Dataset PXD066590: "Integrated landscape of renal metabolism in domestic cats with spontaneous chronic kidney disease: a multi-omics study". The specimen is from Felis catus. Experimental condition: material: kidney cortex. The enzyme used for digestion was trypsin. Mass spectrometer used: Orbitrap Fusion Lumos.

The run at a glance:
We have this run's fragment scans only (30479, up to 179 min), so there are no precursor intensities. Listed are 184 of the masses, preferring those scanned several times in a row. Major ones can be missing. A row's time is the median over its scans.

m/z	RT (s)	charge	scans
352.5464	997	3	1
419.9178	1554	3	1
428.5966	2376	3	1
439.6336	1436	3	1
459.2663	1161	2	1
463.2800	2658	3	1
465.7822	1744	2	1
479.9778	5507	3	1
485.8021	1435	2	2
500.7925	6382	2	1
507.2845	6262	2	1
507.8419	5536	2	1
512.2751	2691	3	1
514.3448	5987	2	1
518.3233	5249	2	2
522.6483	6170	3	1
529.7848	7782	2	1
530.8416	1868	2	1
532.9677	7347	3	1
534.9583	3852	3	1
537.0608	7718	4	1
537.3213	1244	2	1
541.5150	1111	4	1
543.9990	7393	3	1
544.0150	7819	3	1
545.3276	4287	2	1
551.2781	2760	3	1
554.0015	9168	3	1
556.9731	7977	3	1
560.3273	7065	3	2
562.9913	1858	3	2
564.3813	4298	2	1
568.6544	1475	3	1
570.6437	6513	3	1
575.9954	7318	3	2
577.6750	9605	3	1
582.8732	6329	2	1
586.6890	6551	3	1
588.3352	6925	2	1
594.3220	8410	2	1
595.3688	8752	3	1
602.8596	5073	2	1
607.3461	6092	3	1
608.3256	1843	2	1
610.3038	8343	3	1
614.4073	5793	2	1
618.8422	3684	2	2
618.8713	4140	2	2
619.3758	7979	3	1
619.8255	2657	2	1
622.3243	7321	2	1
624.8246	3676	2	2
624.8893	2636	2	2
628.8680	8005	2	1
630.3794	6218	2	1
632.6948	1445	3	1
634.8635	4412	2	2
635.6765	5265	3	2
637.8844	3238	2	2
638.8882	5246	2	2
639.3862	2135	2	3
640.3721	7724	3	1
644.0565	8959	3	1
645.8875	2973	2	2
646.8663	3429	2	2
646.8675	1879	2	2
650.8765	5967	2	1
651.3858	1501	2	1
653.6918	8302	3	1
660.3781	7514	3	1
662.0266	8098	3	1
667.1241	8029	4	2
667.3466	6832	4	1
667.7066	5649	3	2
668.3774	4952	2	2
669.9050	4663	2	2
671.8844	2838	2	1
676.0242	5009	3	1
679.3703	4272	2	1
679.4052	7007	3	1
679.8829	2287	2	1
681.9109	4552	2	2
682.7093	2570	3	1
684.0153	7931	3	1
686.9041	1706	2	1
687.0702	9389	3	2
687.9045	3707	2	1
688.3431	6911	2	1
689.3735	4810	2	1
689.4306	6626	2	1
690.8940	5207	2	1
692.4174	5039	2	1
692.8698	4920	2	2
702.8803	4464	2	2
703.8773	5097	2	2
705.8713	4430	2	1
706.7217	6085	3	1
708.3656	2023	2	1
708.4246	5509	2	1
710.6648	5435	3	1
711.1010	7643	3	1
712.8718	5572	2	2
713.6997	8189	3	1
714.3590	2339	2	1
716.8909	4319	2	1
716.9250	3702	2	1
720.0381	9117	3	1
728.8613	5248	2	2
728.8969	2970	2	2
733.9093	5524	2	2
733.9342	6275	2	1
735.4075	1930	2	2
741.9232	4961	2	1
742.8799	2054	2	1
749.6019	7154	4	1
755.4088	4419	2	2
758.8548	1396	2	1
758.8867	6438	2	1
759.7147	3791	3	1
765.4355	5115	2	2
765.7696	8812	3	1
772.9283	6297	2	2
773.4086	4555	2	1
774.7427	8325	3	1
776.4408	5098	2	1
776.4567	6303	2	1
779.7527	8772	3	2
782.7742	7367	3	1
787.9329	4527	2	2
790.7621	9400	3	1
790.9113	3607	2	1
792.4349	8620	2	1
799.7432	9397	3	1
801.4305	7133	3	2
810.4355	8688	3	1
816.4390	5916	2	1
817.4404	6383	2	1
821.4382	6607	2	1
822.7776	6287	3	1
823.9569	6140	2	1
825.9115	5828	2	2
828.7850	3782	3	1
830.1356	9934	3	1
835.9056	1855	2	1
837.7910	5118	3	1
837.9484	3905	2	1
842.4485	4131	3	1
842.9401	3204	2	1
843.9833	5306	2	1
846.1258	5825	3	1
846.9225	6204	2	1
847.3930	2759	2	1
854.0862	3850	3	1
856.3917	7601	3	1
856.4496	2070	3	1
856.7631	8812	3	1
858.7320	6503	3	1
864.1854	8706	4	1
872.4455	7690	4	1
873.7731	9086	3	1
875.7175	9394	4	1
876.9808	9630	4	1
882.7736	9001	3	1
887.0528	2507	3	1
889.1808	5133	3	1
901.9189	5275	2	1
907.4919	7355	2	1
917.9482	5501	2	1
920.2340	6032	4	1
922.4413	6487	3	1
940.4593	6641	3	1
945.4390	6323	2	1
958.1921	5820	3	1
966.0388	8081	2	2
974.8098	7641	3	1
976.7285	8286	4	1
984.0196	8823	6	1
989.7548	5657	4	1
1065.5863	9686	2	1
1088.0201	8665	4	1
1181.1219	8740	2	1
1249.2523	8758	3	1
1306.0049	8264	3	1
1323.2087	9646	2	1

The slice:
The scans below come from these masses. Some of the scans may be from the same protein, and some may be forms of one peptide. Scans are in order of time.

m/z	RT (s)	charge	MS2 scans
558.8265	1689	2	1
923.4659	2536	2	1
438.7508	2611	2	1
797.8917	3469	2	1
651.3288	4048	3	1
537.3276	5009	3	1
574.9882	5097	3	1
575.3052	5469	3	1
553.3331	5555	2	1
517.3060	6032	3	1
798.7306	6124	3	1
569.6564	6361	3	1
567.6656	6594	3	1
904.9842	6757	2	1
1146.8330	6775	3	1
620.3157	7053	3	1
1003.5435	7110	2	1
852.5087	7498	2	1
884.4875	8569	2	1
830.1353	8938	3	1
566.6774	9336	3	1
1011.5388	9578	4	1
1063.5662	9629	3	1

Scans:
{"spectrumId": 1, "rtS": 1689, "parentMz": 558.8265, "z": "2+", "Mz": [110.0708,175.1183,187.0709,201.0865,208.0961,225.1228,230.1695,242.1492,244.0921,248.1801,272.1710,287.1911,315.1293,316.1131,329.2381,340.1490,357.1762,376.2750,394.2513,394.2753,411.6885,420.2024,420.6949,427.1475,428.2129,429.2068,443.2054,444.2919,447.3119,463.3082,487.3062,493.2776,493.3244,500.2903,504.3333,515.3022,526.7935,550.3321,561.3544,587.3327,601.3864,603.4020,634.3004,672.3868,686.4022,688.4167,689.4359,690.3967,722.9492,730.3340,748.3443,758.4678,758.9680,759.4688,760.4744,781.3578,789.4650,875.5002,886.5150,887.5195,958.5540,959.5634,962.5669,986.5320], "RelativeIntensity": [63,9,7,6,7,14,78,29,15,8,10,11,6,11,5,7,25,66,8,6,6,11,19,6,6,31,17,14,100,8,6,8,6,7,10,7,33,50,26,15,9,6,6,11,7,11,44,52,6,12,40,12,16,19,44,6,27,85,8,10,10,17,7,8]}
Annotation: y1 = 376.2750, y2 = 447.3119, y4 = 689.4359, y5 = 760.4744, y6 = 875.5002, b2 = 242.1492, b3 = 357.1762, b4 = 428.2129, y7-NH3 = 986.5320, y7-H2O++ = 493.2776, b2-NH3 = 225.1228, b3-NH3 = 340.1490, internal-QDA = 315.1293, internal-DAE = 316.1131, intact tag = 230.1695
Candidate peptides:
  LQDAEIAK[TMT6plex], 98%
Source protein: Protein S100 (S100A6, A0ABI7WQN5)

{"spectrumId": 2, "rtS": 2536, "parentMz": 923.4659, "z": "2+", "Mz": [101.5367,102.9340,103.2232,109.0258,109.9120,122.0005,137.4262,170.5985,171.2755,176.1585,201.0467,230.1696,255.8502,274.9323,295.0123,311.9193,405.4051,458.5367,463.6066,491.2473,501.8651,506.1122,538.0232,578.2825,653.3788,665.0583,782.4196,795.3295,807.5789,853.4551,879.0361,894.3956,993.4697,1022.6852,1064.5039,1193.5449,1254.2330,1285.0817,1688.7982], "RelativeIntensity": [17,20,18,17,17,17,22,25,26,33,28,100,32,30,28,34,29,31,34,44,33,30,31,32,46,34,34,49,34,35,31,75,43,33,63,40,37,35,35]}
Annotation: y3 = 653.3788, y4 = 782.4196, y5 = 853.4551, b2 = 491.2473, b3 = 578.2825, b5 = 795.3295, b6 = 894.3956, b7 = 993.4697, b8 = 1064.5039, b9 = 1193.5449, intact tag = 230.1696
Candidate peptides:
  [TMT6plex]-C[Carbamidomethyl]TSC[Carbamidomethyl]GVVAENYK[TMT6plex], 99%
Source protein: NAD-dependent protein deacylase sirtuin-5, mitochondrial (SIRT5, A0ABI7Y312)

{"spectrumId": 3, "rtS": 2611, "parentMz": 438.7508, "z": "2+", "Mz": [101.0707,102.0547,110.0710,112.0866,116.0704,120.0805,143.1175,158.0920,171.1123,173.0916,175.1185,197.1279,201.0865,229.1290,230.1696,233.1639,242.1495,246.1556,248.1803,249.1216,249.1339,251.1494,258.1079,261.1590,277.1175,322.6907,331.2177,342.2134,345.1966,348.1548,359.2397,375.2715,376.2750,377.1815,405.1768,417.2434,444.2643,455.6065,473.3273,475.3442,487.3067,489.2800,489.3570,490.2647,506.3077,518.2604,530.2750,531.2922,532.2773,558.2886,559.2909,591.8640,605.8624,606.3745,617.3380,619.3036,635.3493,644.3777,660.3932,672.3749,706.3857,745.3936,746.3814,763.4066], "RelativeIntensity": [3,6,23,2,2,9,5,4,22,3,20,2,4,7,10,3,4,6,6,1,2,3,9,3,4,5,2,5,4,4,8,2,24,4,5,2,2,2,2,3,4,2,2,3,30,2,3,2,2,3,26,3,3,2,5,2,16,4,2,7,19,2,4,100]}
Annotation: y1 = 175.1185, y2 = 246.1556, y3 = 359.2397, y4 = 506.3077, y5 = 635.3493, y6 = 706.3857, y7 = 763.4066, b2 = 171.1123, b3 = 242.1495, b5 = 518.2604, y1-NH3 = 158.0920, y2-NH3 = 229.1290, y3-NH3 = 342.2134, y4-NH3 = 489.2800, y5-H2O = 617.3380, y7-H2O = 745.3936, y7-NH3 = 746.3814, a2 = 143.1175, a5 = 490.2647, internal-AE-CO = 173.0916, internal-AE = 201.0865, internal-FL-CO = 233.1639, internal-EF-CO = 249.1216, internal-GAE = 258.1079, internal-FL = 261.1590, internal-EF = 277.1175, internal-AEF = 348.1548, internal-GAEF = 405.1768, imm E = 102.0547, imm R-NH3 = 112.0866, imm F = 120.0805
Candidate peptides:
  IGAEFLAR, 99%
Source protein: Aspartate aminotransferase (GOT1, A0ABI7YEG4)

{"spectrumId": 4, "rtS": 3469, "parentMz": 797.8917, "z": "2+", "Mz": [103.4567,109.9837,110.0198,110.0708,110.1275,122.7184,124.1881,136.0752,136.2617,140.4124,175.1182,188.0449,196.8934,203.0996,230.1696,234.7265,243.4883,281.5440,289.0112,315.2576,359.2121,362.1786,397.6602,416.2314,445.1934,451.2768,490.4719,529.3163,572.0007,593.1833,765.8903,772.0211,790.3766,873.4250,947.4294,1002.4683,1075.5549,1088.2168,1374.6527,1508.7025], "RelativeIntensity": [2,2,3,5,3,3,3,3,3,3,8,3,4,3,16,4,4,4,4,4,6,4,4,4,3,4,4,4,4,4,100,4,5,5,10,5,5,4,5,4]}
Annotation: y1 = 175.1182, b1 = 359.2121, b2 = 416.2314, b3 = 529.3163, b6 = 947.4294, y7-CH4SO = 873.4250, y8-CH4SO = 1002.4683, p-CH4SO++ = 765.8903, intact tag = 230.1696
Candidate peptides:
  [TMT6plex]-EGIEC[Carbamidomethyl]EVINM[Oxidation]R, 90%
Source protein: Pyruvate dehydrogenase E1 component subunit beta (PDHB, A0ABI7YSZ8)

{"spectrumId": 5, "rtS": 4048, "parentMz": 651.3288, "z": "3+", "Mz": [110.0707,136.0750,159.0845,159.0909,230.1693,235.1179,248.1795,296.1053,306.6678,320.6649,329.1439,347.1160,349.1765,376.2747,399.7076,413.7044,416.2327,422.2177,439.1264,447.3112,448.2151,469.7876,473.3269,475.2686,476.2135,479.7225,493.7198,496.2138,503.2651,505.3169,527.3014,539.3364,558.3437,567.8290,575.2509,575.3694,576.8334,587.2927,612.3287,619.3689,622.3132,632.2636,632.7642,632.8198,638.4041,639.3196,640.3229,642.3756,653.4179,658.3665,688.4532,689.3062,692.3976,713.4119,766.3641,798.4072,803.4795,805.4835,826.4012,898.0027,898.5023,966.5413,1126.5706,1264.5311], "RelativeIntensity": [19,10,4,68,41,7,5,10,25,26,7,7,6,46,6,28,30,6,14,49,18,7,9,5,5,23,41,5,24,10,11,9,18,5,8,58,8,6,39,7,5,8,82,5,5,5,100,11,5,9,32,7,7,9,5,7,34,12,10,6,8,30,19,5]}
Annotation: y1 = 376.2747, y2 = 447.3112, y3 = 575.3694, y4 = 688.4532, y5 = 803.4795, y6 = 966.5413, y7 = 1126.5706, b2 = 416.2327, b3 = 503.2651, b4 = 640.3229, b4++ = 320.6649, b5 = 826.4012, b5++ = 413.7044, b6++ = 493.7198, b7++ = 575.2509, b8 = 1264.5311, b8++ = 632.7642, b9++ = 689.3062, y3-NH3 = 558.3437, b4-H2O = 622.3132, a3 = 475.2686, a4 = 612.3287, a5 = 798.4072, internal-WC[Carbamidomethyl] = 347.1160, internal-C[Carbamidomethyl]YD = 439.1264, imm H = 110.0707, imm Y = 136.0750, imm W = 159.0909, intact tag = 230.1693
Candidate peptides:
  [TMT6plex]-ADSHWC[Carbamidomethyl]YDIQAK[TMT6plex], 99%
Source protein: Carbonic anhydrase (CA4, A0ABI7XS31)

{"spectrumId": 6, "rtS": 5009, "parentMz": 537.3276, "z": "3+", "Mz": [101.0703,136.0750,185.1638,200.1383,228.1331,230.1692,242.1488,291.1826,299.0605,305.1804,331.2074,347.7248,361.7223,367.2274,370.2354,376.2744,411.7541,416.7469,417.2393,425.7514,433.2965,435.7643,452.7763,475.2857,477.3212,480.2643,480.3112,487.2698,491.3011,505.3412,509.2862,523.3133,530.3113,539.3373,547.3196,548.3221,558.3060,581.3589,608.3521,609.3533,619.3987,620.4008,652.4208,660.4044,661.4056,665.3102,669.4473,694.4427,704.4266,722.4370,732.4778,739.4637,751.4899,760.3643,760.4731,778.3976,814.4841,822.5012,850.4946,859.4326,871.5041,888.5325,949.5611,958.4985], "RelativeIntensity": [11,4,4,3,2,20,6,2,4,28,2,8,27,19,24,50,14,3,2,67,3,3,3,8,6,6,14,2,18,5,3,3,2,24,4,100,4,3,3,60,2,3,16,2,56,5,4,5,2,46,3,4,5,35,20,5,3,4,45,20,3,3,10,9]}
Annotation: y1 = 376.2744, y2 = 491.3011, y3 = 548.3221, y4 = 661.4056, y4++ = 331.2074, y5 = 760.4731, y6 = 888.5325, b1 = 367.2274, b2 = 480.3112, b3 = 609.3533, b3++ = 305.1804, b4 = 722.4370, b4++ = 361.7223, b5 = 850.4946, b5++ = 425.7514, b6 = 949.5611, b6++ = 475.2857, y3-H2O = 530.3113, y6-NH3 = 871.5041, y6-H2O++ = 435.7643, b4-H2O = 704.4266, b5-H2O++ = 416.7469, b5-NH3++ = 417.2393, b7-NH3++ = 523.3133, a3 = 581.3589, a4 = 694.4427, a5 = 822.5012, internal-QV-CO = 200.1383, internal-QV = 228.1331, internal-IQ = 242.1488, imm Q = 101.0703, intact tag = 230.1692
Candidate peptides:
  [TMT6plex]-HIEIQVLGDK[TMT6plex], 99%
Source protein: Propionyl-CoA carboxylase alpha chain, mitochondrial (PCCA, A0ABI7WMA6)

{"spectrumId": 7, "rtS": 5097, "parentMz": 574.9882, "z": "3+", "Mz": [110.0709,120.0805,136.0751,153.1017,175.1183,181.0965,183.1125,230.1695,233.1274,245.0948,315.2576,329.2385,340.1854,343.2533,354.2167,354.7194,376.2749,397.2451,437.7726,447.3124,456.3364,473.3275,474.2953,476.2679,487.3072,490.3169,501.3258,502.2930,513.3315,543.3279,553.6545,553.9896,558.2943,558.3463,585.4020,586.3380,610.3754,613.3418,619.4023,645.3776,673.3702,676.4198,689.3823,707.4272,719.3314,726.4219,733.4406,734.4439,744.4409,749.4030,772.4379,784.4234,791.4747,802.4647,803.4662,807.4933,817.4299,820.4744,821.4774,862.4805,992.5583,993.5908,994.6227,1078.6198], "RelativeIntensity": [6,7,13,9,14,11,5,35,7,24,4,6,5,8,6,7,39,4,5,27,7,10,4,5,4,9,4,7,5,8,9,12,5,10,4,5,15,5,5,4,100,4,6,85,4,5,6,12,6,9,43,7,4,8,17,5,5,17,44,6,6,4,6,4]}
Annotation: y1 = 376.2749, y2 = 447.3124, y3 = 610.3754, y4 = 707.4272, y4++ = 354.2167, b1 = 329.2385, b3 = 487.3072, b4 = 558.3463, b5 = 673.3702, b6 = 772.4379, a5 = 645.3776, a6 = 744.4409, p-CH4SO+++ = 553.6545, internal-PM[Oxidation] = 245.0948, imm Y = 136.0751, intact tag = 230.1695, p-CH4SO+++ M+1 = 553.9896
Candidate peptides:
  [TMT6plex]-VTGADVPM[Oxidation]PYAK[TMT6plex], 99%
Source protein: Pyruvate dehydrogenase E1 component subunit beta (PDHB, A0ABI7YSZ8)

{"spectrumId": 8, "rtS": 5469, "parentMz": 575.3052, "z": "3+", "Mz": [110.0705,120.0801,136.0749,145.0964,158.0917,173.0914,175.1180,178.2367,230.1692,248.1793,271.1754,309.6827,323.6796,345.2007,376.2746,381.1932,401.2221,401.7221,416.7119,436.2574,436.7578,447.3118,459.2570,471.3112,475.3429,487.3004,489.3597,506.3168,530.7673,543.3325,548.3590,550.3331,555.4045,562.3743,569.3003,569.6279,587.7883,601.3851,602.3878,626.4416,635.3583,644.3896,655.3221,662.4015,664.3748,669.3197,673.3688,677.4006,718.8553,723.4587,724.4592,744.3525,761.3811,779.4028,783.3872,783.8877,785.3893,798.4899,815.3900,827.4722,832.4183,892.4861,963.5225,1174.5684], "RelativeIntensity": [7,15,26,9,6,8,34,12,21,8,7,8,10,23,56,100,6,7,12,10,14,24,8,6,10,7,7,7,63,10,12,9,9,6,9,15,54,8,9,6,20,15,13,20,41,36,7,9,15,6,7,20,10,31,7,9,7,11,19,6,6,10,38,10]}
Annotation: y1 = 175.1180, y4 = 550.3331, y5 = 664.3748, y6 = 779.4028, y7 = 892.4861, y8 = 963.5225, b3++ = 323.6796, b4 = 761.3811, b4++ = 381.1932, b5 = 832.4183, b5++ = 416.7119, b7++ = 530.7673, b8 = 1174.5684, b8++ = 587.7883, b9++ = 669.3197, b10++ = 718.8553, y1-NH3 = 158.0917, y2-NH3 = 271.1754, b4-NH3 = 744.3525, b5-NH3 = 815.3900, p-H2O+++ = 569.3003, p-NH3+++ = 569.6279, imm Y = 136.0749, intact tag = 230.1692
Candidate peptides:
  [TMT6plex]-RMEDALDNYVIR, 99%
Source protein: Propionyl-CoA carboxylase alpha chain, mitochondrial (PCCA, A0ABI7WMA6)

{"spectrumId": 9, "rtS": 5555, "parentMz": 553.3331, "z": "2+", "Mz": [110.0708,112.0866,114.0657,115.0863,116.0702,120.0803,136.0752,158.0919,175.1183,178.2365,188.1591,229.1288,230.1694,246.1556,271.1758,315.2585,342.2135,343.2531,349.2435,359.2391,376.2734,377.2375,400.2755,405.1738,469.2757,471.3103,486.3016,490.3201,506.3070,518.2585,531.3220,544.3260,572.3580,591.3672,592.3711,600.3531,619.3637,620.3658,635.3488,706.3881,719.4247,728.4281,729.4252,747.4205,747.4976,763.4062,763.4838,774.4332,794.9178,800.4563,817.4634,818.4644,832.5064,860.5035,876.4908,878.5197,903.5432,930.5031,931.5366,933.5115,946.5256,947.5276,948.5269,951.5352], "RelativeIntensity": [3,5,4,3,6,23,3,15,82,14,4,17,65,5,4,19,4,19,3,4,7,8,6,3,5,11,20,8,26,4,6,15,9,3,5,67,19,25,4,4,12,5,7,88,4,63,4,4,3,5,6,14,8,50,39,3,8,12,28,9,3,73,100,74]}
Against scan 3, this peptide measures about 229.16 Da heavier. Shared peaks include that scan's y1, y2, y3, y4, y5, y6 and y7. Shifted by that mass: scan 3's b2 to 400.2755, b3 to 471.3103, b5 to 747.4205.
Annotation: y1 = 175.1183, y2 = 246.1556, y3 = 359.2391, y4 = 506.3070, y5 = 635.3488, y6 = 706.3881, y7 = 763.4062, b1 = 343.2531, b2 = 400.2755, b3 = 471.3103, b4 = 600.3531, b5 = 747.4205, b6 = 860.5035, b7 = 931.5366, y1-NH3 = 158.0919, y2-NH3 = 229.1288, y3-NH3 = 342.2135, a1 = 315.2585, a4 = 572.3580, a5 = 719.4247, a6 = 832.5064, a7 = 903.5432, p-H2O++ = 544.3260, internal-GAEF = 405.1738, imm R-NH3 = 112.0866, imm F = 120.0803, intact tag = 230.1694
Candidate peptides:
  [TMT6plex]-IGAEFLAR, 99%
Source protein: Aspartate aminotransferase (GOT1, A0ABI7YEG4)
Likely interfering peptide: [TMT6plex]-FLEPTLR/2 at m/z 552.83, with y4 = 486.3016, b2 = 490.3201, b3 = 619.3637, y6 = 728.4281, b5 = 817.4634

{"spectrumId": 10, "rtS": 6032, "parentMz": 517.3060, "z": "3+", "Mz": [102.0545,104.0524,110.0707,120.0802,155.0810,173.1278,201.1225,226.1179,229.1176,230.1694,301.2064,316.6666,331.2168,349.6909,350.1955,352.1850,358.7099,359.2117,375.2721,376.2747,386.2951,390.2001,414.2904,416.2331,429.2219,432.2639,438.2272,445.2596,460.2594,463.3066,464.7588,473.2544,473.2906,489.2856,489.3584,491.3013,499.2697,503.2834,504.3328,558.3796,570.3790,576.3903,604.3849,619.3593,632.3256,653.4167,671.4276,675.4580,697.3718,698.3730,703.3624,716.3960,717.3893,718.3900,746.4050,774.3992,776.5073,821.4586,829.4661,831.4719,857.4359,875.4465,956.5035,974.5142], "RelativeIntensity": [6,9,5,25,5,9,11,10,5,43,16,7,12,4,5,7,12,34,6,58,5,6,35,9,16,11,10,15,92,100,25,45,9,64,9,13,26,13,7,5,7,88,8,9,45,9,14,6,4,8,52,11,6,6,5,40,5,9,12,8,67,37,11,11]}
Annotation: y1 = 376.2747, y2 = 463.3066, y3 = 576.3903, y4 = 675.4580, y5 = 776.5073, b1 = 390.2001, b2 = 503.2834, b3 = 632.3256, b4 = 703.3624, b5 = 774.3992, b6 = 875.4465, b7 = 974.5142, y3-H2O = 558.3796, b6-H2O = 857.4359, b7-H2O = 956.5035, a5 = 746.4050, internal-TV-CO = 173.1278, internal-TV = 201.1225, imm E = 102.0545, intact tag = 230.1694
Candidate peptides:
  [TMT6plex]-C[Carbamidomethyl]LEAATVLSK[TMT6plex], 99%
Source protein: Pyruvate dehydrogenase E1 component subunit beta (PDHB, A0ABI7YSZ8)

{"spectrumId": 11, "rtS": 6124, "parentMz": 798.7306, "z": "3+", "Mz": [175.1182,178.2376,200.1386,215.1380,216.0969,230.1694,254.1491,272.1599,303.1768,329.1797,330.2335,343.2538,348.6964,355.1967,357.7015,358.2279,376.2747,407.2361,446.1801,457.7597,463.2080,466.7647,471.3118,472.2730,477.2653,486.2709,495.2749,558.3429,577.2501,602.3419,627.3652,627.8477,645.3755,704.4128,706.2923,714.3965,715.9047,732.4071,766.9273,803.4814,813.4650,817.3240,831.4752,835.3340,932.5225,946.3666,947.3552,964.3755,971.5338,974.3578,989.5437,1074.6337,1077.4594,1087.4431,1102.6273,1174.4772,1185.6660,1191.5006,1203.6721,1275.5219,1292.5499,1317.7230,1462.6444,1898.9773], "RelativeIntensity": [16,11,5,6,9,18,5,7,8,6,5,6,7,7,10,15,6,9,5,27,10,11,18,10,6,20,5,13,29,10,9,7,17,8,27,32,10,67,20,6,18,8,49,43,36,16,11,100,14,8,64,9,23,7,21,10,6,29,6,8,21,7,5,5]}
Annotation: y1 = 175.1182, y2 = 303.1768, y3 = 463.2080, y4 = 577.2501, y5 = 706.2923, y6 = 835.3340, y7 = 964.3755, y8 = 1077.4594, y9 = 1191.5006, y10 = 1292.5499, y12 = 1462.6444, b1 = 358.2279, b2 = 471.3118, b3 = 558.3429, b4 = 645.3755, b5 = 732.4071, b6 = 831.4752, b7 = 932.5225, b8 = 989.5437, b9 = 1102.6273, b10 = 1203.6721, b11 = 1317.7230, y3-NH3 = 446.1801, y6-H2O = 817.3240, y7-H2O = 946.3666, y7-NH3 = 947.3552, y9-NH3 = 1174.4772, y10-NH3 = 1275.5219, b4-H2O = 627.3652, b5-H2O = 714.3965, b6-H2O = 813.4650, b8-H2O = 971.5338, b10-H2O = 1185.6660, a1 = 330.2335, a5 = 704.4128, a6 = 803.4814, a9 = 1074.6337, internal-LT = 215.1380, internal-TN = 216.0969, internal-TGL-H2O = 254.1491, internal-TGL = 272.1599, internal-LTN = 329.1797, intact tag = 230.1694
Candidate peptides:
  [TMT6plex]-QLSSSVTGLTNIEEENC[Carbamidomethyl]QR, 99%
Source protein: IQ motif containing GTPase activating protein 1 (IQGAP1, A0ABI7Y4J9)

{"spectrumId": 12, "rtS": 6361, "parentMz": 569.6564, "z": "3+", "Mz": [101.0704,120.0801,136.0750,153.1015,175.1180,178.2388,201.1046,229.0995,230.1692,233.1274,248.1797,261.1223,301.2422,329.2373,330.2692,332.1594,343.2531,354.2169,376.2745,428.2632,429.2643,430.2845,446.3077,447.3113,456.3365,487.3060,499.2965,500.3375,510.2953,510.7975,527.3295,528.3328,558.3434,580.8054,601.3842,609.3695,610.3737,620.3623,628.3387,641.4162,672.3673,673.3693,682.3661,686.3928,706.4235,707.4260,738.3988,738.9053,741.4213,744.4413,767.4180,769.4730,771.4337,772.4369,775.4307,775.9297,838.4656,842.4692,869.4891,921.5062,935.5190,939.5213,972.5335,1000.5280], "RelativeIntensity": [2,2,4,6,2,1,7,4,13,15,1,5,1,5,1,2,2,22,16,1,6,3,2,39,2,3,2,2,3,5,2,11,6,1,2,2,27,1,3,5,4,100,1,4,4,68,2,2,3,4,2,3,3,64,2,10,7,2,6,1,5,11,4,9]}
Relative to scan 7, the neutral mass is about 16.00 Da lighter. The peaks in common include scan 7's b4, b5, b6, y1, y2, y3, y4 and y4++.
Annotation: y1 = 376.2745, y2 = 447.3113, y3 = 610.3737, y4 = 707.4260, y4++ = 354.2169, y5 = 838.4656, y6 = 935.5190, b1 = 329.2373, b2 = 430.2845, b3 = 487.3060, b4 = 558.3434, b5 = 673.3693, b6 = 772.4369, b7 = 869.4891, b8 = 1000.5280, a1 = 301.2422, a6 = 744.4413, a8 = 972.5335, internal-PM-CO = 201.1046, internal-PM = 229.0995, internal-PY-CO = 233.1274, internal-PY = 261.1223, internal-PYA = 332.1594, imm Y = 136.0750, intact tag = 230.1692
Candidate peptides:
  [TMT6plex]-VTGADVPMPYAK[TMT6plex], 99%
Source protein: Pyruvate dehydrogenase E1 component subunit beta (PDHB, A0ABI7YSZ8)

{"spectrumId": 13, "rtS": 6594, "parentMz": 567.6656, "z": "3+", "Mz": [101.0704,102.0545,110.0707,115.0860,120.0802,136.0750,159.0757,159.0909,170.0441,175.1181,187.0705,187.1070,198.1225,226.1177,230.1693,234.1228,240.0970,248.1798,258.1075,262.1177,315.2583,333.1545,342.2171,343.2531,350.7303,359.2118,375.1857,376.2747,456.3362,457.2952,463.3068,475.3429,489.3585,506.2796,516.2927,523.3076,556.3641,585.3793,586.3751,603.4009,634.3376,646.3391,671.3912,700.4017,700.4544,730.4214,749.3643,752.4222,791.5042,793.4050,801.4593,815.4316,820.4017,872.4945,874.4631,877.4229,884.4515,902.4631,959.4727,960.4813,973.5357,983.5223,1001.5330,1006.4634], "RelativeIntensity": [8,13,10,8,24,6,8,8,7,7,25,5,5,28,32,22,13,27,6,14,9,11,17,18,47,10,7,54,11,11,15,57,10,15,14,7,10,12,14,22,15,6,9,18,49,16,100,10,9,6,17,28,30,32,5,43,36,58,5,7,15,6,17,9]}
Annotation: y1 = 376.2747, y2 = 475.3429, y3 = 603.4009, y4 = 700.4544, y4++ = 350.7303, b1 = 343.2531, b2 = 456.3362, b3 = 585.3793, b4 = 700.4017, b5 = 815.4316, b6 = 902.4631, b7 = 1001.5330, y3-NH3 = 586.3751, y4-NH3++ = 342.2171, b6-H2O = 884.4515, b7-H2O = 983.5223, a1 = 315.2583, a6 = 874.4631, a7 = 973.5357, imm Q = 101.0704, imm E = 102.0545, intact tag = 230.1693
Candidate peptides:
  [TMT6plex]-ILEDN[Deamidated]SVPQVK[TMT6plex], 99%
Source protein: Pyruvate dehydrogenase E1 component subunit beta (PDHB, A0ABI7YSZ8)

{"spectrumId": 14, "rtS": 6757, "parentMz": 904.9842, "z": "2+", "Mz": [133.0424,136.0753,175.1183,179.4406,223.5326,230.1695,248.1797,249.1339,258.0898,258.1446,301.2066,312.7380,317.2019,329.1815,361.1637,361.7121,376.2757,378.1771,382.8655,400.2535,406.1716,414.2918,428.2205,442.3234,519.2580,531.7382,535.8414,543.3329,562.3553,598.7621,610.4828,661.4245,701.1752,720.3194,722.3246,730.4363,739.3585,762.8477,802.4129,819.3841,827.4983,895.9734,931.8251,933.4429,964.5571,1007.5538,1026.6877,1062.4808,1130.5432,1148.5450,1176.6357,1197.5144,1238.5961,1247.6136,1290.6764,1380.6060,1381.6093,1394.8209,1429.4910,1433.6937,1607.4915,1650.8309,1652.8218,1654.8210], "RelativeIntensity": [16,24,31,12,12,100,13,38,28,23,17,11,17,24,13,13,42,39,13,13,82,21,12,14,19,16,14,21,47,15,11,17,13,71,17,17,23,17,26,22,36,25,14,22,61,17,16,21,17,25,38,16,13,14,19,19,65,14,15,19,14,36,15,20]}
Annotation: y1 = 376.2757, y2 = 562.3553, y3 = 661.4245, y6 = 1007.5538, b1 = 301.2066, b2 = 414.2918, b3 = 543.3329, b6 = 802.4129, b9 = 1148.5450, b10 = 1247.6136, b11 = 1433.6937, b9-H2O = 1130.5432, p-H2O++ = 895.9734, intact tag = 230.1695
Candidate peptides:
  [TMT6plex]-ALESGDMNTVWK[TMT6plex], 99%
Source protein: IQ motif containing GTPase activating protein 1 (IQGAP1, A0ABI7Y4J9)

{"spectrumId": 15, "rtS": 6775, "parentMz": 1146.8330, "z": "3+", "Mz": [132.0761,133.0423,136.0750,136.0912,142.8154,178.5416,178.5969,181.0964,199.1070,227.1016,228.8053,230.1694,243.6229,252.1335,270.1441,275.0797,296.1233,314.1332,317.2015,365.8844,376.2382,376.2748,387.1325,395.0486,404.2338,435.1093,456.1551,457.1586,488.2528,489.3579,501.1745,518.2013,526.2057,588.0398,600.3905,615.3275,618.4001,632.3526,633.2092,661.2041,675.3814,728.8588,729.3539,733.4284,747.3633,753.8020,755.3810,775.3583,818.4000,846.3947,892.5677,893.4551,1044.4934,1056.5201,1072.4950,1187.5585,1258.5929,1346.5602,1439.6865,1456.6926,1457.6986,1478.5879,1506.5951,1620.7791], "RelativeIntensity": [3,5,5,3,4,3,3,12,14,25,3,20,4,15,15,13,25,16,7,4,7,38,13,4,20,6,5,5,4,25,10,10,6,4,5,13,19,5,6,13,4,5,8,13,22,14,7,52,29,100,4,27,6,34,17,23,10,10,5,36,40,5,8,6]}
Annotation: y1 = 376.2748, y2 = 489.3579, y3 = 618.4001, y4 = 733.4284, y5 = 893.4551, y6 = 1056.5201, y7 = 1187.5585, y8 = 1258.5929, y10 = 1456.6926, y10++ = 728.8588, b1 = 317.2015, b2 = 404.2338, b4 = 615.3275, b5 = 775.3583, b6 = 846.3947, b8 = 1072.4950, b10 = 1346.5602, b11 = 1506.5951, y3-H2O = 600.3905, a2 = 376.2382, a5 = 747.3633, a6 = 818.4000, a8 = 1044.4934, a11 = 1478.5879, internal-PT-H2O = 181.0964, internal-PT = 199.1070, internal-PE = 227.1016, internal-PTA-H2O = 252.1335, internal-PTA = 270.1441, internal-NC[Carbamidomethyl] = 275.0797, internal-PES-H2O = 296.1233, internal-PES = 314.1332, internal-PEC[Carbamidomethyl] = 387.1325, internal-C[Carbamidomethyl]NC[Carbamidomethyl] = 435.1093, internal-PEC[Carbamidomethyl]N = 501.1745, internal-PEC[Carbamidomethyl]NC[Carbamidomethyl] = 661.2041, imm C(cam) = 133.0423, imm Y = 136.0750, intact tag = 230.1694, y10++ M+1 = 729.3539, y10 M+1 = 1457.6986
Candidate peptides:
  [TMT6plex]-SSPNC[Carbamidomethyl]APEC[Carbamidomethyl]NC[Carbamidomethyl]PESYPTAMYC[Carbamidomethyl]DELK[TMT6plex], 99%
Source protein: Lumican (LUM, A0ABI7X670)

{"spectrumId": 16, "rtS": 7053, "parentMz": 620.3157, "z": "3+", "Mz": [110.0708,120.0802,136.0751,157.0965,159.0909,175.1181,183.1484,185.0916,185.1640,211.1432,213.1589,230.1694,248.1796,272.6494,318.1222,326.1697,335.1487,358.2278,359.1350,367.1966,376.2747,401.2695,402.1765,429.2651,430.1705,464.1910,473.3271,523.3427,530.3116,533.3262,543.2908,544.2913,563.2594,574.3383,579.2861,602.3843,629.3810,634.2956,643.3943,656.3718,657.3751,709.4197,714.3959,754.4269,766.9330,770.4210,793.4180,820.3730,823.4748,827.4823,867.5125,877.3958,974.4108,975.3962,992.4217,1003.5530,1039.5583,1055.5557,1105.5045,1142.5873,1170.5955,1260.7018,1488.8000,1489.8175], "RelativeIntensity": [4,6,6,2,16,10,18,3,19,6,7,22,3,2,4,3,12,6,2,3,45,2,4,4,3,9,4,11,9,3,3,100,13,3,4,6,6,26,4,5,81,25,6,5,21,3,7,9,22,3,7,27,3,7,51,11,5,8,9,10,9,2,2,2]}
Annotation: y1 = 175.1181, y2 = 335.1487, y3 = 464.1910, y4 = 563.2594, y5 = 634.2956, y6 = 820.3730, y7 = 877.3958, y8 = 992.4217, y9 = 1105.5045, b1 = 358.2278, b2 = 429.2651, b3 = 544.2913, b4 = 657.3751, b5 = 754.4269, b6 = 867.5125, b8 = 1039.5583, y2-NH3 = 318.1222, y6-NH3++ = 402.1765, y8-H2O = 974.4108, y8-NH3 = 975.3962, a2 = 401.2695, a4 = 629.3810, internal-IP-CO = 183.1484, internal-IP = 211.1432, internal-DIP = 326.1697, internal-N[Deamidated]GW = 359.1350, internal-N[Deamidated]GWA = 430.1705, imm W = 159.0909, intact tag = 230.1694
Candidate peptides:
  [TMT6plex]-QADIPIN[Deamidated]GWAVEC[Carbamidomethyl]R, 99%
Source protein: Propionyl-CoA carboxylase alpha chain, mitochondrial (PCCA, A0ABI7WMA6)

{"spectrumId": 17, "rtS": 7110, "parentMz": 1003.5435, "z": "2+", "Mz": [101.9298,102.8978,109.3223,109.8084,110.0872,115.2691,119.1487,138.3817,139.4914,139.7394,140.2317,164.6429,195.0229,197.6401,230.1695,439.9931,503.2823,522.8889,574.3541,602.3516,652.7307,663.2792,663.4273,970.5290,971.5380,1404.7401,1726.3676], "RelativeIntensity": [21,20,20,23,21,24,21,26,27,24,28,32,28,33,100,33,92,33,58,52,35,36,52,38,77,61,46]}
Annotation: y4 = 663.4273, y11 = 1404.7401, b2 = 503.2823, b3 = 602.3516, a3 = 574.3541, intact tag = 230.1695
Candidate peptides:
  [TMT6plex]-LC[Carbamidomethyl]VPAMNVNDSVTK[TMT6plex], 60%
Source protein: S-adenosyl-L-homocysteine hydrolase NAD binding domain-containing protein (AHCYL2, A0ABI7WU73), if the peptide is right

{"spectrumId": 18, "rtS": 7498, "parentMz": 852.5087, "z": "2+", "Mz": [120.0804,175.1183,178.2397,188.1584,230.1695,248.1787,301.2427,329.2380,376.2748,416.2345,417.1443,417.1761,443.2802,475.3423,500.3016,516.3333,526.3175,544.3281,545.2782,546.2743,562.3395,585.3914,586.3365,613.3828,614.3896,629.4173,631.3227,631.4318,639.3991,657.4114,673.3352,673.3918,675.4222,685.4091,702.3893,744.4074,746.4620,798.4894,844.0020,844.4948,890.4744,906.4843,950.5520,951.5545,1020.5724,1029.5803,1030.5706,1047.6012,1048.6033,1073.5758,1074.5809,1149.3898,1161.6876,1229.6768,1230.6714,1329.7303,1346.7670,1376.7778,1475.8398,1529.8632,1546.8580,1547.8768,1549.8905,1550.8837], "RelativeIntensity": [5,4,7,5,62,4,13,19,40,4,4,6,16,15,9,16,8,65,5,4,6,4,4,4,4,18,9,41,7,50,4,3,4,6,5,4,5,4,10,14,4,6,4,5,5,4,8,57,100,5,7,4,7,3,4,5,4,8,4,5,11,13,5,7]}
Annotation: y1 = 376.2748, y2 = 475.3423, y4 = 631.4318, y5 = 746.4620, y7 = 950.5520, y8 = 1047.6012, b1 = 329.2380, b2 = 443.2802, b3 = 544.3281, b4 = 657.4114, b8 = 1073.5758, b10 = 1229.6768, y8-NH3 = 1030.5706, b3-H2O = 526.3175, b4-H2O = 639.3991, a1 = 301.2427, a3 = 516.3333, a4 = 629.4173, internal-PGFD = 417.1761, imm F = 120.0804, intact tag = 230.1695, y7 M+1 = 951.5545, b10 M+1 = 1230.6714
Candidate peptides:
  [TMT6plex]-VNTIPGFDGVVK[TMT6plex], 99%
Source protein: Propionyl-CoA carboxylase alpha chain, mitochondrial (PCCA, A0ABI7WMA6)

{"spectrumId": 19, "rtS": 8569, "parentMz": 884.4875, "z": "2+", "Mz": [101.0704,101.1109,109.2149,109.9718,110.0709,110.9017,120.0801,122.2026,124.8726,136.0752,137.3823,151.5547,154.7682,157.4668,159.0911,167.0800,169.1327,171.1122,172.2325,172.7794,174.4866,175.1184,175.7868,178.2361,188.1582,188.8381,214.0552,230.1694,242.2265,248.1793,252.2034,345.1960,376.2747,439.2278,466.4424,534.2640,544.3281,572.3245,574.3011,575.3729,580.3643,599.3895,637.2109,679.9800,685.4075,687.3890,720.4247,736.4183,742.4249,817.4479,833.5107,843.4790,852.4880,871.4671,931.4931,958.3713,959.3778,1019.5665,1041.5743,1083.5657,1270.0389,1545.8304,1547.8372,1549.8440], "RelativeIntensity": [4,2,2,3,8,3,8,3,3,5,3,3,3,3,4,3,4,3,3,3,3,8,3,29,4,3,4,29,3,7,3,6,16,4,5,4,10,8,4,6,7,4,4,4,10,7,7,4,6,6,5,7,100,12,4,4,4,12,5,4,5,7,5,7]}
Annotation: y1 = 376.2747, y3 = 580.3643, y8 = 1083.5657, b1 = 345.1960, b3 = 572.3245, b4 = 685.4075, b5 = 742.4249, b6 = 871.4671, b8 = 1041.5743, y5-CH4SO = 720.4247, y6-CH4SO = 833.5107, y8-CH4SO = 1019.5665, a3 = 544.3281, a6 = 843.4790, p-CH4SO++ = 852.4880, imm F = 120.0801, intact tag = 230.1694
Candidate peptides:
  [TMT6plex]-DNLLGELGM[Oxidation]GFK[TMT6plex], 99%
Source protein: short-chain acyl-CoA dehydrogenase (ACADS, A0ABI7YVR7)

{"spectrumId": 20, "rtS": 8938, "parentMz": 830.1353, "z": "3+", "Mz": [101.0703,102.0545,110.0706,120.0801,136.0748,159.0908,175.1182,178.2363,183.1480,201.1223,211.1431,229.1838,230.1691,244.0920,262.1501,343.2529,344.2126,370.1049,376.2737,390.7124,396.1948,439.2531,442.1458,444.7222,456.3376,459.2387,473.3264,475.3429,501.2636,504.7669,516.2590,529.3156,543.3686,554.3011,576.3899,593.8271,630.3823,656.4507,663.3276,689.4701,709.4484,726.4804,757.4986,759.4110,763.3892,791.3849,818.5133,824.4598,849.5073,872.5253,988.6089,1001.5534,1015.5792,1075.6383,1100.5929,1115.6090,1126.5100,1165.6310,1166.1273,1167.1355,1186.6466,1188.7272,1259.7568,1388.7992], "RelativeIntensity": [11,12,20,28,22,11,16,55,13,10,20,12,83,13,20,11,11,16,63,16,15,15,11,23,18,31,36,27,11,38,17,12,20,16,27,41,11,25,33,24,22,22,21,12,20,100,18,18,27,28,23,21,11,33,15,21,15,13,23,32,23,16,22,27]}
Annotation: y1 = 376.2737, y2 = 473.3264, y4 = 726.4804, y6 = 988.6089, y7 = 1075.6383, y8 = 1188.7272, y9 = 1259.7568, y9++ = 630.3823, y10 = 1388.7992, y13++ = 849.5073, y16++ = 1015.5792, b1 = 344.2126, b2 = 459.2387, b3 = 516.2590, b4 = 663.3276, b5 = 791.3849, b8 = 1100.5929, y4-NH3 = 709.4484, y7-H2O++ = 529.3156, a5 = 763.3892, p-NH3+++ = 824.4598, internal-PL-CO = 183.1480, internal-LS = 201.1223, internal-PL = 211.1431, internal-PLVE = 439.2531, imm Q = 101.0703, imm E = 102.0545, imm F = 120.0801, imm Y = 136.0748, intact tag = 230.1691
Candidate peptides:
  [TMT6plex]-NDGFQPLVEALSYVPRPK[TMT6plex], 99%
Source protein: Carbonic anhydrase (CA4, A0ABI7XS31)

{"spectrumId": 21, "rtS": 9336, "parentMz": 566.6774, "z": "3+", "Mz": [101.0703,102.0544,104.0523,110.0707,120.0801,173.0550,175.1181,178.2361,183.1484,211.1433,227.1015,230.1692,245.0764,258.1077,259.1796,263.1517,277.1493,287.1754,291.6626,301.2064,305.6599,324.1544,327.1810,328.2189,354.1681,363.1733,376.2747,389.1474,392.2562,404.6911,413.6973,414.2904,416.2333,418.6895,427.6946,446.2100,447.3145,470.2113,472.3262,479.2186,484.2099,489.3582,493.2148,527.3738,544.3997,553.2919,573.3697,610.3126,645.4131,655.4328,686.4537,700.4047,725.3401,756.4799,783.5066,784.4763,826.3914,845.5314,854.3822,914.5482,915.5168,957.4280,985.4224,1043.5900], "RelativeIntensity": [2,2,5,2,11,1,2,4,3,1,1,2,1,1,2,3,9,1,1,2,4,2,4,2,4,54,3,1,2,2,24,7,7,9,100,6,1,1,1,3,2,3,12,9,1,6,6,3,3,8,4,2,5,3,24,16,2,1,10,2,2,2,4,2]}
Annotation: y1 = 175.1181, y4 = 472.3262, y5 = 573.3697, y6 = 686.4537, y7 = 783.5066, y7++ = 392.2562, y8 = 914.5482, y9 = 1043.5900, b1 = 301.2064, b2 = 414.2904, b3 = 527.3738, b4 = 655.4328, b5 = 784.4763, b6 = 915.5168, a5 = 756.4799, internal-QEM = 389.1474, imm Q = 101.0703, imm E = 102.0544, imm M = 104.0523, intact tag = 230.1692
Candidate peptides:
  [TMT6plex]-ALLQEMPLTALLR, 99%
Source protein: TROVE domain-containing protein (RO60, A0ABI7Y3N1)

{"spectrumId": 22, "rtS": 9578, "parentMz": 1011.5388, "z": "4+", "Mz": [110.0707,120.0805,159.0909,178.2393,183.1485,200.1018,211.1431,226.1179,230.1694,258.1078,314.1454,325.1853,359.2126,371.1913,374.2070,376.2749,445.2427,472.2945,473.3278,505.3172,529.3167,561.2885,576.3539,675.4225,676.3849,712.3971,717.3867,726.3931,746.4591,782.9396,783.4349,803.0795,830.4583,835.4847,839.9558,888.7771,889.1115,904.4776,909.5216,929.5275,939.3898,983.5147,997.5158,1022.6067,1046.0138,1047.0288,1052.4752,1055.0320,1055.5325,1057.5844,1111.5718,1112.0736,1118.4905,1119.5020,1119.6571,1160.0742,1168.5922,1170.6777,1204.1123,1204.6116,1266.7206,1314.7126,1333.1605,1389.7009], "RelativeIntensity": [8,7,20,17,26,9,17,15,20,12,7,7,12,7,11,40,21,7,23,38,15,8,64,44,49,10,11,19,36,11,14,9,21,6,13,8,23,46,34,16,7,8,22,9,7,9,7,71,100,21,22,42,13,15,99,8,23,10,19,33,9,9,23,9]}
Annotation: y1 = 376.2749, y2 = 505.3172, y3 = 576.3539, y4 = 675.4225, y5 = 746.4591, y6 = 909.5216, y7 = 1022.6067, y8 = 1119.6571, y9 = 1266.7206, b1 = 359.2126, b2 = 472.2945, b3 = 529.3167, b4 = 676.3849, b6 = 830.4583, b7 = 929.5275, b8 = 1057.5844, b9 = 1170.6777, b11 = 1314.7126, b12++ = 726.3931, b13++ = 782.9396, b14++ = 839.9558, b15++ = 904.4776, b16++ = 997.5158, b17++ = 1055.0320, b18++ = 1111.5718, b19++ = 1168.5922, b20++ = 1204.1123, b12-H2O++ = 717.3867, b19-NH3++ = 1160.0742, internal-PI-CO = 183.1485, internal-AQ = 200.1018, internal-PI = 211.1431, internal-QE = 258.1078, internal-NAQ = 314.1454, internal-QEL = 371.1913, internal-PIY = 374.2070, internal-PIYA = 445.2427, imm H = 110.0707, imm F = 120.0805, imm W = 159.0909, intact tag = 230.1694, b13++ M+1 = 783.4349, b17++ M+1 = 1055.5325, b18++ M+1 = 1112.0736, b20++ M+1 = 1204.6116
Candidate peptides:
  [TMT6plex]-ELGFPGVQIGSHINEWDLNAQELFPIYAVAEK[TMT6plex], 99%
Source protein: 2-amino-3-carboxymuconate-6-semialdehyde decarboxylase (ACMSD, A0ABI7Y5Y0)

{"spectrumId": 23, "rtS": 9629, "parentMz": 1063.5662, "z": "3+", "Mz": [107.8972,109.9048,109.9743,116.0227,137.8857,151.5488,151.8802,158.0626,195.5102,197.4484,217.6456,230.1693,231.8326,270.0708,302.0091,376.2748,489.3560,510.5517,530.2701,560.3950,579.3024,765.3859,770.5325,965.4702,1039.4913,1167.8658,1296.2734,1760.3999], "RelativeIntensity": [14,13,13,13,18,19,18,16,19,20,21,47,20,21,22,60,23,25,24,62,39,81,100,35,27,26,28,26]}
Annotation: y1 = 376.2748, y2 = 489.3560, y3 = 560.3950, y5 = 770.5325, b8++ = 579.3024, b12++ = 765.3859, b15++ = 965.4702, intact tag = 230.1693
Candidate peptides:
  [TMT6plex]-RIEDALDDSIGDVWDFNLDPIALK[TMT6plex], 90%
Source protein: WASH complex subunit 4 (WASHC4, A0ABI7ZMX8)

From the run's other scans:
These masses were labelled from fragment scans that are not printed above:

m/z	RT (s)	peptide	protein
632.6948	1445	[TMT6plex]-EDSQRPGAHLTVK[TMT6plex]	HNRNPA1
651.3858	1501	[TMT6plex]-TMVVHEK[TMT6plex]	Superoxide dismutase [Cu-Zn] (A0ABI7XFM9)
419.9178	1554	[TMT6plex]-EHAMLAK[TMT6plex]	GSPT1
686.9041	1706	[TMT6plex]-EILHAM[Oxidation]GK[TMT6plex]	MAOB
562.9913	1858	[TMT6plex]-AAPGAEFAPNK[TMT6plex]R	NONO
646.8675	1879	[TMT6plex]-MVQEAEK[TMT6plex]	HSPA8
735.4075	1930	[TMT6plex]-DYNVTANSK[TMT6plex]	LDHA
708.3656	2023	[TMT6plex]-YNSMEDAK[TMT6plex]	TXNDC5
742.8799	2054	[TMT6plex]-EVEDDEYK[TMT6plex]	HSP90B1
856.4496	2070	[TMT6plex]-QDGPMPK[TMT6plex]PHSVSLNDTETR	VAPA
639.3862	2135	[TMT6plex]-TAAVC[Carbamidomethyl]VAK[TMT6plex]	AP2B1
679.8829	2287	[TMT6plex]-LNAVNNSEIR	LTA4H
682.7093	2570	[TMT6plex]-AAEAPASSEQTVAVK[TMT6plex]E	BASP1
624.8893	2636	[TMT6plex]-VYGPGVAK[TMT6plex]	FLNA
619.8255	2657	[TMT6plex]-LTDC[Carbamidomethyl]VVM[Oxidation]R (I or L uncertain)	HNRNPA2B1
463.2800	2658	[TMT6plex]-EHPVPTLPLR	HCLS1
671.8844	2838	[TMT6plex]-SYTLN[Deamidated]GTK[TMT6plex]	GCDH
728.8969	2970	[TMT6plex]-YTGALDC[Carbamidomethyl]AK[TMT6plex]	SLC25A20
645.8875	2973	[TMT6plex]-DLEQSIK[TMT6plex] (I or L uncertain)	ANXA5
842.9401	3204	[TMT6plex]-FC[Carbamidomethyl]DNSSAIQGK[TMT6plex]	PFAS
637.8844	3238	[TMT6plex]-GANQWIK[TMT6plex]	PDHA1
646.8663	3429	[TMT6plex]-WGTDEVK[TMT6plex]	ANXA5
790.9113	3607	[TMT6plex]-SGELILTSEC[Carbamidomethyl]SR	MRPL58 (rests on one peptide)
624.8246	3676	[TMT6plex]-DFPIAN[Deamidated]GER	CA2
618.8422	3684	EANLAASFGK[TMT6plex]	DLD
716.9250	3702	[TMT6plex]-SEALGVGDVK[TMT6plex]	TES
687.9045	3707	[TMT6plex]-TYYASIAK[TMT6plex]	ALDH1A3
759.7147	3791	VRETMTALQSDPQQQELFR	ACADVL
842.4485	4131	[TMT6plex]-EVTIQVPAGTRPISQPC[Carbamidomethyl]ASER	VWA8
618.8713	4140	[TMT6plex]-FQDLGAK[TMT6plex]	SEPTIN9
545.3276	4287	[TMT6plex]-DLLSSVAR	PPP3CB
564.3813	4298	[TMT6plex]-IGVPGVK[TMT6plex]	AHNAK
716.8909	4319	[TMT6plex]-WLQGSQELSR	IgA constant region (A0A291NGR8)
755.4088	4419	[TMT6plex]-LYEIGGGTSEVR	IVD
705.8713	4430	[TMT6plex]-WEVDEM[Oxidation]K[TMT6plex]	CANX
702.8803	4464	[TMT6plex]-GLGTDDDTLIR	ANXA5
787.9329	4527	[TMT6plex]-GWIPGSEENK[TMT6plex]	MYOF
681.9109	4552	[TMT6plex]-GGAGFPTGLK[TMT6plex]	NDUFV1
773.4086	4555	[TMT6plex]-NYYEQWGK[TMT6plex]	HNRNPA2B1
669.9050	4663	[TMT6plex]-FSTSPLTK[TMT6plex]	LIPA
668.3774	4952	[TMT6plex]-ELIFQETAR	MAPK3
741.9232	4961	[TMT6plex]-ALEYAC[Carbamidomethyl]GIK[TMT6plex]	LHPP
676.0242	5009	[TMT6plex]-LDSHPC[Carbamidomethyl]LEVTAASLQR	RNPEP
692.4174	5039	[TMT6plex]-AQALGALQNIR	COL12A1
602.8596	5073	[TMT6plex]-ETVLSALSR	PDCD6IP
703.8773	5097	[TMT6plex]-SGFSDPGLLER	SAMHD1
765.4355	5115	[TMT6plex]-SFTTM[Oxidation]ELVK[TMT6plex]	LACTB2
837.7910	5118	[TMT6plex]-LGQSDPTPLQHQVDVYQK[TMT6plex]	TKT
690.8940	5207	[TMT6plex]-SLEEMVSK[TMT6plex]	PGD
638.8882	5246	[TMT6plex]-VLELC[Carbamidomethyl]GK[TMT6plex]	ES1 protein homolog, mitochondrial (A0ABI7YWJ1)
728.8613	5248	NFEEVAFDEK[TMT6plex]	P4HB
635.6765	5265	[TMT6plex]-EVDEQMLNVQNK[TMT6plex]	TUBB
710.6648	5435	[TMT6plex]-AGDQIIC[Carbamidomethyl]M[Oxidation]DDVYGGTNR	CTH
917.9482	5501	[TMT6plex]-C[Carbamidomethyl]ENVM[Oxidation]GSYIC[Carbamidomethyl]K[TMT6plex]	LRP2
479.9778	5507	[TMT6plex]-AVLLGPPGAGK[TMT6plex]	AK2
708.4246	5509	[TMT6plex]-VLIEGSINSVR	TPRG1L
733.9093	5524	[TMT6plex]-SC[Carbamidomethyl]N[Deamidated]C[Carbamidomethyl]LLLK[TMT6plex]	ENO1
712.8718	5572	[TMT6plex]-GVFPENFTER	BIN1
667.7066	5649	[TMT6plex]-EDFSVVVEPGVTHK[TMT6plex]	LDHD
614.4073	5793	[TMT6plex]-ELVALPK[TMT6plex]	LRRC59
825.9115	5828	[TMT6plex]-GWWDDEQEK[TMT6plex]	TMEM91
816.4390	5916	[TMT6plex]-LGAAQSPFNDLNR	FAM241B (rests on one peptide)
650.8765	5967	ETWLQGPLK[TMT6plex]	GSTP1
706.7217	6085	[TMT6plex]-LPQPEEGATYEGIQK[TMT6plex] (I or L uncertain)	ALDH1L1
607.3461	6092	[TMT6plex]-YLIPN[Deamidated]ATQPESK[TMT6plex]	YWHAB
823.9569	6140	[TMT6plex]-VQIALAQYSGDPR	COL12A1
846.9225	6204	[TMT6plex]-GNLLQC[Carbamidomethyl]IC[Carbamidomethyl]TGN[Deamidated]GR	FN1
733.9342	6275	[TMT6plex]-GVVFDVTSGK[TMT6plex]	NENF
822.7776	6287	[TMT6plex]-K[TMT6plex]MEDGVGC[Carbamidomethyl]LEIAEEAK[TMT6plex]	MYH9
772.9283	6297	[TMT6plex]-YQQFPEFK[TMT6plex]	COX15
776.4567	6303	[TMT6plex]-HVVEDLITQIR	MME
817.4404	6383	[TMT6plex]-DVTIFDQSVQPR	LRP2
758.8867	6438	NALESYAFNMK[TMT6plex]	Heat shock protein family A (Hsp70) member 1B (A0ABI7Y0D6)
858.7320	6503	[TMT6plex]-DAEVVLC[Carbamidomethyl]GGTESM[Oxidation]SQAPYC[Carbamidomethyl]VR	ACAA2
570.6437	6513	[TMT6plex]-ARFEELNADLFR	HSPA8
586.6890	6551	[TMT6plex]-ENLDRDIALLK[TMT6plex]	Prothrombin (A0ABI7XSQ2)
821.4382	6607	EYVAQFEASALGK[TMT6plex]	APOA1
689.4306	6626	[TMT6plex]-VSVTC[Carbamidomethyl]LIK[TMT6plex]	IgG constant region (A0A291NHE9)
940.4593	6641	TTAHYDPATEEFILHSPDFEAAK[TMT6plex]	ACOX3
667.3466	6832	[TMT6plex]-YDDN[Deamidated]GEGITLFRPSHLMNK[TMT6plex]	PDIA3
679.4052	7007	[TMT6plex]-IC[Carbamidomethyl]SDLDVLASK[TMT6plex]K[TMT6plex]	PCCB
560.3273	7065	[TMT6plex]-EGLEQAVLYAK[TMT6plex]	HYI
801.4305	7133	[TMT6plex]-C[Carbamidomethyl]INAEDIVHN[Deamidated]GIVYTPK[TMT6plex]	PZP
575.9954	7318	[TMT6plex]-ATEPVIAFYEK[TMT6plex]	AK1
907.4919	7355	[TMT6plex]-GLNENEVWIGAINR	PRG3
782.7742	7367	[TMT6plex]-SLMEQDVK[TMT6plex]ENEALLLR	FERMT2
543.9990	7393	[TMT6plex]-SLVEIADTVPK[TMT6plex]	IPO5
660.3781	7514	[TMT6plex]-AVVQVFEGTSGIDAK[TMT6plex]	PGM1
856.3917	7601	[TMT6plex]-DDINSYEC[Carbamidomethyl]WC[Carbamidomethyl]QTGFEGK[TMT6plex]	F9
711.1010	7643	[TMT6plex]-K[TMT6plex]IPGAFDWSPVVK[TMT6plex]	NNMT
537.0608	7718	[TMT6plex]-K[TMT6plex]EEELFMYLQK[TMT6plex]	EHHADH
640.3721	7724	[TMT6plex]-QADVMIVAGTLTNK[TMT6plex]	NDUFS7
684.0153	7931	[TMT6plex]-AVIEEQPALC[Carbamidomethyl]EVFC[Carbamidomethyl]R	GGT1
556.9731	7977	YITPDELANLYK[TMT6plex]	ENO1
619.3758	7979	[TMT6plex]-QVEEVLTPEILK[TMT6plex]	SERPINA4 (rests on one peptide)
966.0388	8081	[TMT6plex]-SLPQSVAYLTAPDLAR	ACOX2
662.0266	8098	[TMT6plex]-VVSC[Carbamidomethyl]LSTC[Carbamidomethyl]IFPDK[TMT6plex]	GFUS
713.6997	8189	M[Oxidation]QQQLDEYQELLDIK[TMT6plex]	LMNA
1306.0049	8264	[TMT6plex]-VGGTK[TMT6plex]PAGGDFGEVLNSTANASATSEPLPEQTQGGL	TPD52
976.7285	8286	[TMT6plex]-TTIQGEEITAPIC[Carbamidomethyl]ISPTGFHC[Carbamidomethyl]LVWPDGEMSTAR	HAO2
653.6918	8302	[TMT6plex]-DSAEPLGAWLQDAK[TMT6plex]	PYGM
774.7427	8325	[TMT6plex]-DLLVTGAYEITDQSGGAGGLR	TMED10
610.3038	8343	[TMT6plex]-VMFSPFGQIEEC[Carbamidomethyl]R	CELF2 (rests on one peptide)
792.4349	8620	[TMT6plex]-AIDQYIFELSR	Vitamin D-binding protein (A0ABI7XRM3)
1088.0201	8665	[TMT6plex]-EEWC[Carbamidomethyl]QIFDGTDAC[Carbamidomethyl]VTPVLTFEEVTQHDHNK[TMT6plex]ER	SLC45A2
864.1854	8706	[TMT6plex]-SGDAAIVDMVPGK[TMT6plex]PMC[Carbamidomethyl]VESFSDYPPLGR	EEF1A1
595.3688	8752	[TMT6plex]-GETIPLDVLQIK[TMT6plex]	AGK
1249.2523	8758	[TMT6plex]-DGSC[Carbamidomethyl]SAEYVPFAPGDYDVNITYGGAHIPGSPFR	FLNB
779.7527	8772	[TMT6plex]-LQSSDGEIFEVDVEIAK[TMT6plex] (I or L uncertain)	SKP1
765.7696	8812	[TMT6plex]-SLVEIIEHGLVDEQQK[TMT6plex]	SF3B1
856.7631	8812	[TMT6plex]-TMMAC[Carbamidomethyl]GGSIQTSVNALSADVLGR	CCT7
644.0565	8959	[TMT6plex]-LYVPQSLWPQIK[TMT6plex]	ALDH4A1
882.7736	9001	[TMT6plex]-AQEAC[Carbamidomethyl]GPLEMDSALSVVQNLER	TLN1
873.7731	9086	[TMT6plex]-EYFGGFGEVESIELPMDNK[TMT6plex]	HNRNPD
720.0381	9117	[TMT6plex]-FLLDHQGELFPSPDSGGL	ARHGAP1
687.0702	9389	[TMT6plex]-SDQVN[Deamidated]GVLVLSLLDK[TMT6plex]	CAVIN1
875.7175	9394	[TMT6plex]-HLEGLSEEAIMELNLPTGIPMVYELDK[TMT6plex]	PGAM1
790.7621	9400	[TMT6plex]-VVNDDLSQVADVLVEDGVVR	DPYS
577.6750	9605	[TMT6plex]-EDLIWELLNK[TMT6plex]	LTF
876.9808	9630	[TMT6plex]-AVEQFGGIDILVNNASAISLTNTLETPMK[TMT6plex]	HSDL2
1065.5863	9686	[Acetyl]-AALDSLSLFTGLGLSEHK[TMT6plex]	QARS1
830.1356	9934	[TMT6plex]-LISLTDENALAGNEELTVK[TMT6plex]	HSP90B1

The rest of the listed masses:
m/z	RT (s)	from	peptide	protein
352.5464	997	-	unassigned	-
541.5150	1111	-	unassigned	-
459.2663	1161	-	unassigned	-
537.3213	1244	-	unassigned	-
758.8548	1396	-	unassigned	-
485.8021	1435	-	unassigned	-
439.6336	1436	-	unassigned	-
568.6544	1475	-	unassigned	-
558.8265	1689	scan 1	LQDAEIAK[TMT6plex]	S100A6
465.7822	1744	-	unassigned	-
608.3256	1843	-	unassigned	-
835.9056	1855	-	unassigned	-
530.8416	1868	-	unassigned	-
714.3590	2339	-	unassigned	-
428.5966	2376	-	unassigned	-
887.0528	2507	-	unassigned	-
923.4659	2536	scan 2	[TMT6plex]-C[Carbamidomethyl]TSC[Carbamidomethyl]GVVAENYK[TMT6plex]	SIRT5
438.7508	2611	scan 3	IGAEFLAR	GOT1
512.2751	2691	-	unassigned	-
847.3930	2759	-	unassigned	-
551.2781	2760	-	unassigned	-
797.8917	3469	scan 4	[TMT6plex]-EGIEC[Carbamidomethyl]EVINM[Oxidation]R	PDHB
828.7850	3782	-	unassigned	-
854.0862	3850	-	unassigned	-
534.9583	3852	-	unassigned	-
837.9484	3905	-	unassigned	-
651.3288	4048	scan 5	[TMT6plex]-ADSHWC[Carbamidomethyl]YDIQAK[TMT6plex]	CA4
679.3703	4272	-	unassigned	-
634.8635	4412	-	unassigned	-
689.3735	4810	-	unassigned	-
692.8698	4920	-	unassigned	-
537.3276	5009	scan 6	[TMT6plex]-HIEIQVLGDK[TMT6plex]	PCCA
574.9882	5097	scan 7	[TMT6plex]-VTGADVPM[Oxidation]PYAK[TMT6plex]	PDHB
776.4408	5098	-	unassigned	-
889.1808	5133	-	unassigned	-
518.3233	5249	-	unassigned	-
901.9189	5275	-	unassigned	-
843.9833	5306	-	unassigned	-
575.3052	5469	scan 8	[TMT6plex]-RMEDALDNYVIR	PCCA
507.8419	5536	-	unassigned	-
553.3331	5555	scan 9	[TMT6plex]-IGAEFLAR	GOT1
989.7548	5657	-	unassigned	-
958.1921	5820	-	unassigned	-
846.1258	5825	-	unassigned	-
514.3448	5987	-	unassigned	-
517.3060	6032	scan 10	[TMT6plex]-C[Carbamidomethyl]LEAATVLSK[TMT6plex]	PDHB
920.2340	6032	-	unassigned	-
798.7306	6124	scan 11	[TMT6plex]-QLSSSVTGLTNIEEENC[Carbamidomethyl]QR	IQGAP1
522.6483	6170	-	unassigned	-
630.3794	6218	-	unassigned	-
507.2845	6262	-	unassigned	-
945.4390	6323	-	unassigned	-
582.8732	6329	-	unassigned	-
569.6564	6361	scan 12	[TMT6plex]-VTGADVPMPYAK[TMT6plex]	PDHB
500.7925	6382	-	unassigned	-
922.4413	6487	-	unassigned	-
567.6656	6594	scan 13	[TMT6plex]-ILEDN[Deamidated]SVPQVK[TMT6plex]	PDHB
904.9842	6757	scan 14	[TMT6plex]-ALESGDMNTVWK[TMT6plex]	IQGAP1
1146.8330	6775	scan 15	[TMT6plex]-SSPNC[Carbamidomethyl]APEC[Carbamidomethyl]NC[Carbamidomethyl]PESYPTAMYC[Carbamidomethyl]DELK[TMT6plex]	LUM
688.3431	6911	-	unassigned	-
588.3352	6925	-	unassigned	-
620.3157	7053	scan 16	[TMT6plex]-QADIPIN[Deamidated]GWAVEC[Carbamidomethyl]R	PCCA
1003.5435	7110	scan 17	[TMT6plex]-LC[Carbamidomethyl]VPAMNVNDSVTK[TMT6plex] (uncertain)	AHCYL2, if the peptide is right
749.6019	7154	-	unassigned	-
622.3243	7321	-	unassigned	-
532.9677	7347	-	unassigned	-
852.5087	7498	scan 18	[TMT6plex]-VNTIPGFDGVVK[TMT6plex]	PCCA
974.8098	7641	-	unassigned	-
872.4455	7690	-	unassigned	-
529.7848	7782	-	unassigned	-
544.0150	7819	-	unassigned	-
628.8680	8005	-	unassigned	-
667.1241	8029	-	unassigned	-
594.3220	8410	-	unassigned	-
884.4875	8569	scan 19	[TMT6plex]-DNLLGELGM[Oxidation]GFK[TMT6plex]	ACADS
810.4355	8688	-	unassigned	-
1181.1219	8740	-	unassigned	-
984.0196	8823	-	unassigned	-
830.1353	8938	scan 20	[TMT6plex]-NDGFQPLVEALSYVPRPK[TMT6plex]	CA4
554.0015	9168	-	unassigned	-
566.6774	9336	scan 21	[TMT6plex]-ALLQEMPLTALLR	RO60
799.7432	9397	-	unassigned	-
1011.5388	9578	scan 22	[TMT6plex]-ELGFPGVQIGSHINEWDLNAQELFPIYAVAEK[TMT6plex]	ACMSD
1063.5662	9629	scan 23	[TMT6plex]-RIEDALDDSIGDVWDFNLDPIALK[TMT6plex]	WASHC4
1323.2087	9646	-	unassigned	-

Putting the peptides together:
- Scans 4, 7, 10, 12 and 13: 4 peptides of Pyruvate dehydrogenase E1 component subunit beta (PDHB, A0ABI7YSZ8). These scans cover residues 249-269 and 325-347 of its 359 residues.
- Scans 5 and 20: 2 peptides of Carbonic anhydrase (CA4, A0ABI7XS31). These scans cover residues 19-30 and 177-194 of its 313 residues.
- Scans 6, 8, 16 and 18: 4 peptides of Propionyl-CoA carboxylase alpha chain, mitochondrial (PCCA, A0ABI7WMA6). These scans cover residues 193-204, 273-282, 390-403 and 469-480 of its 734 residues.
- Scans 11 and 14: 2 peptides of IQ motif containing GTPase activating protein 1 (IQGAP1, A0ABI7Y4J9). These scans cover residues 466-496 of its 1657 residues.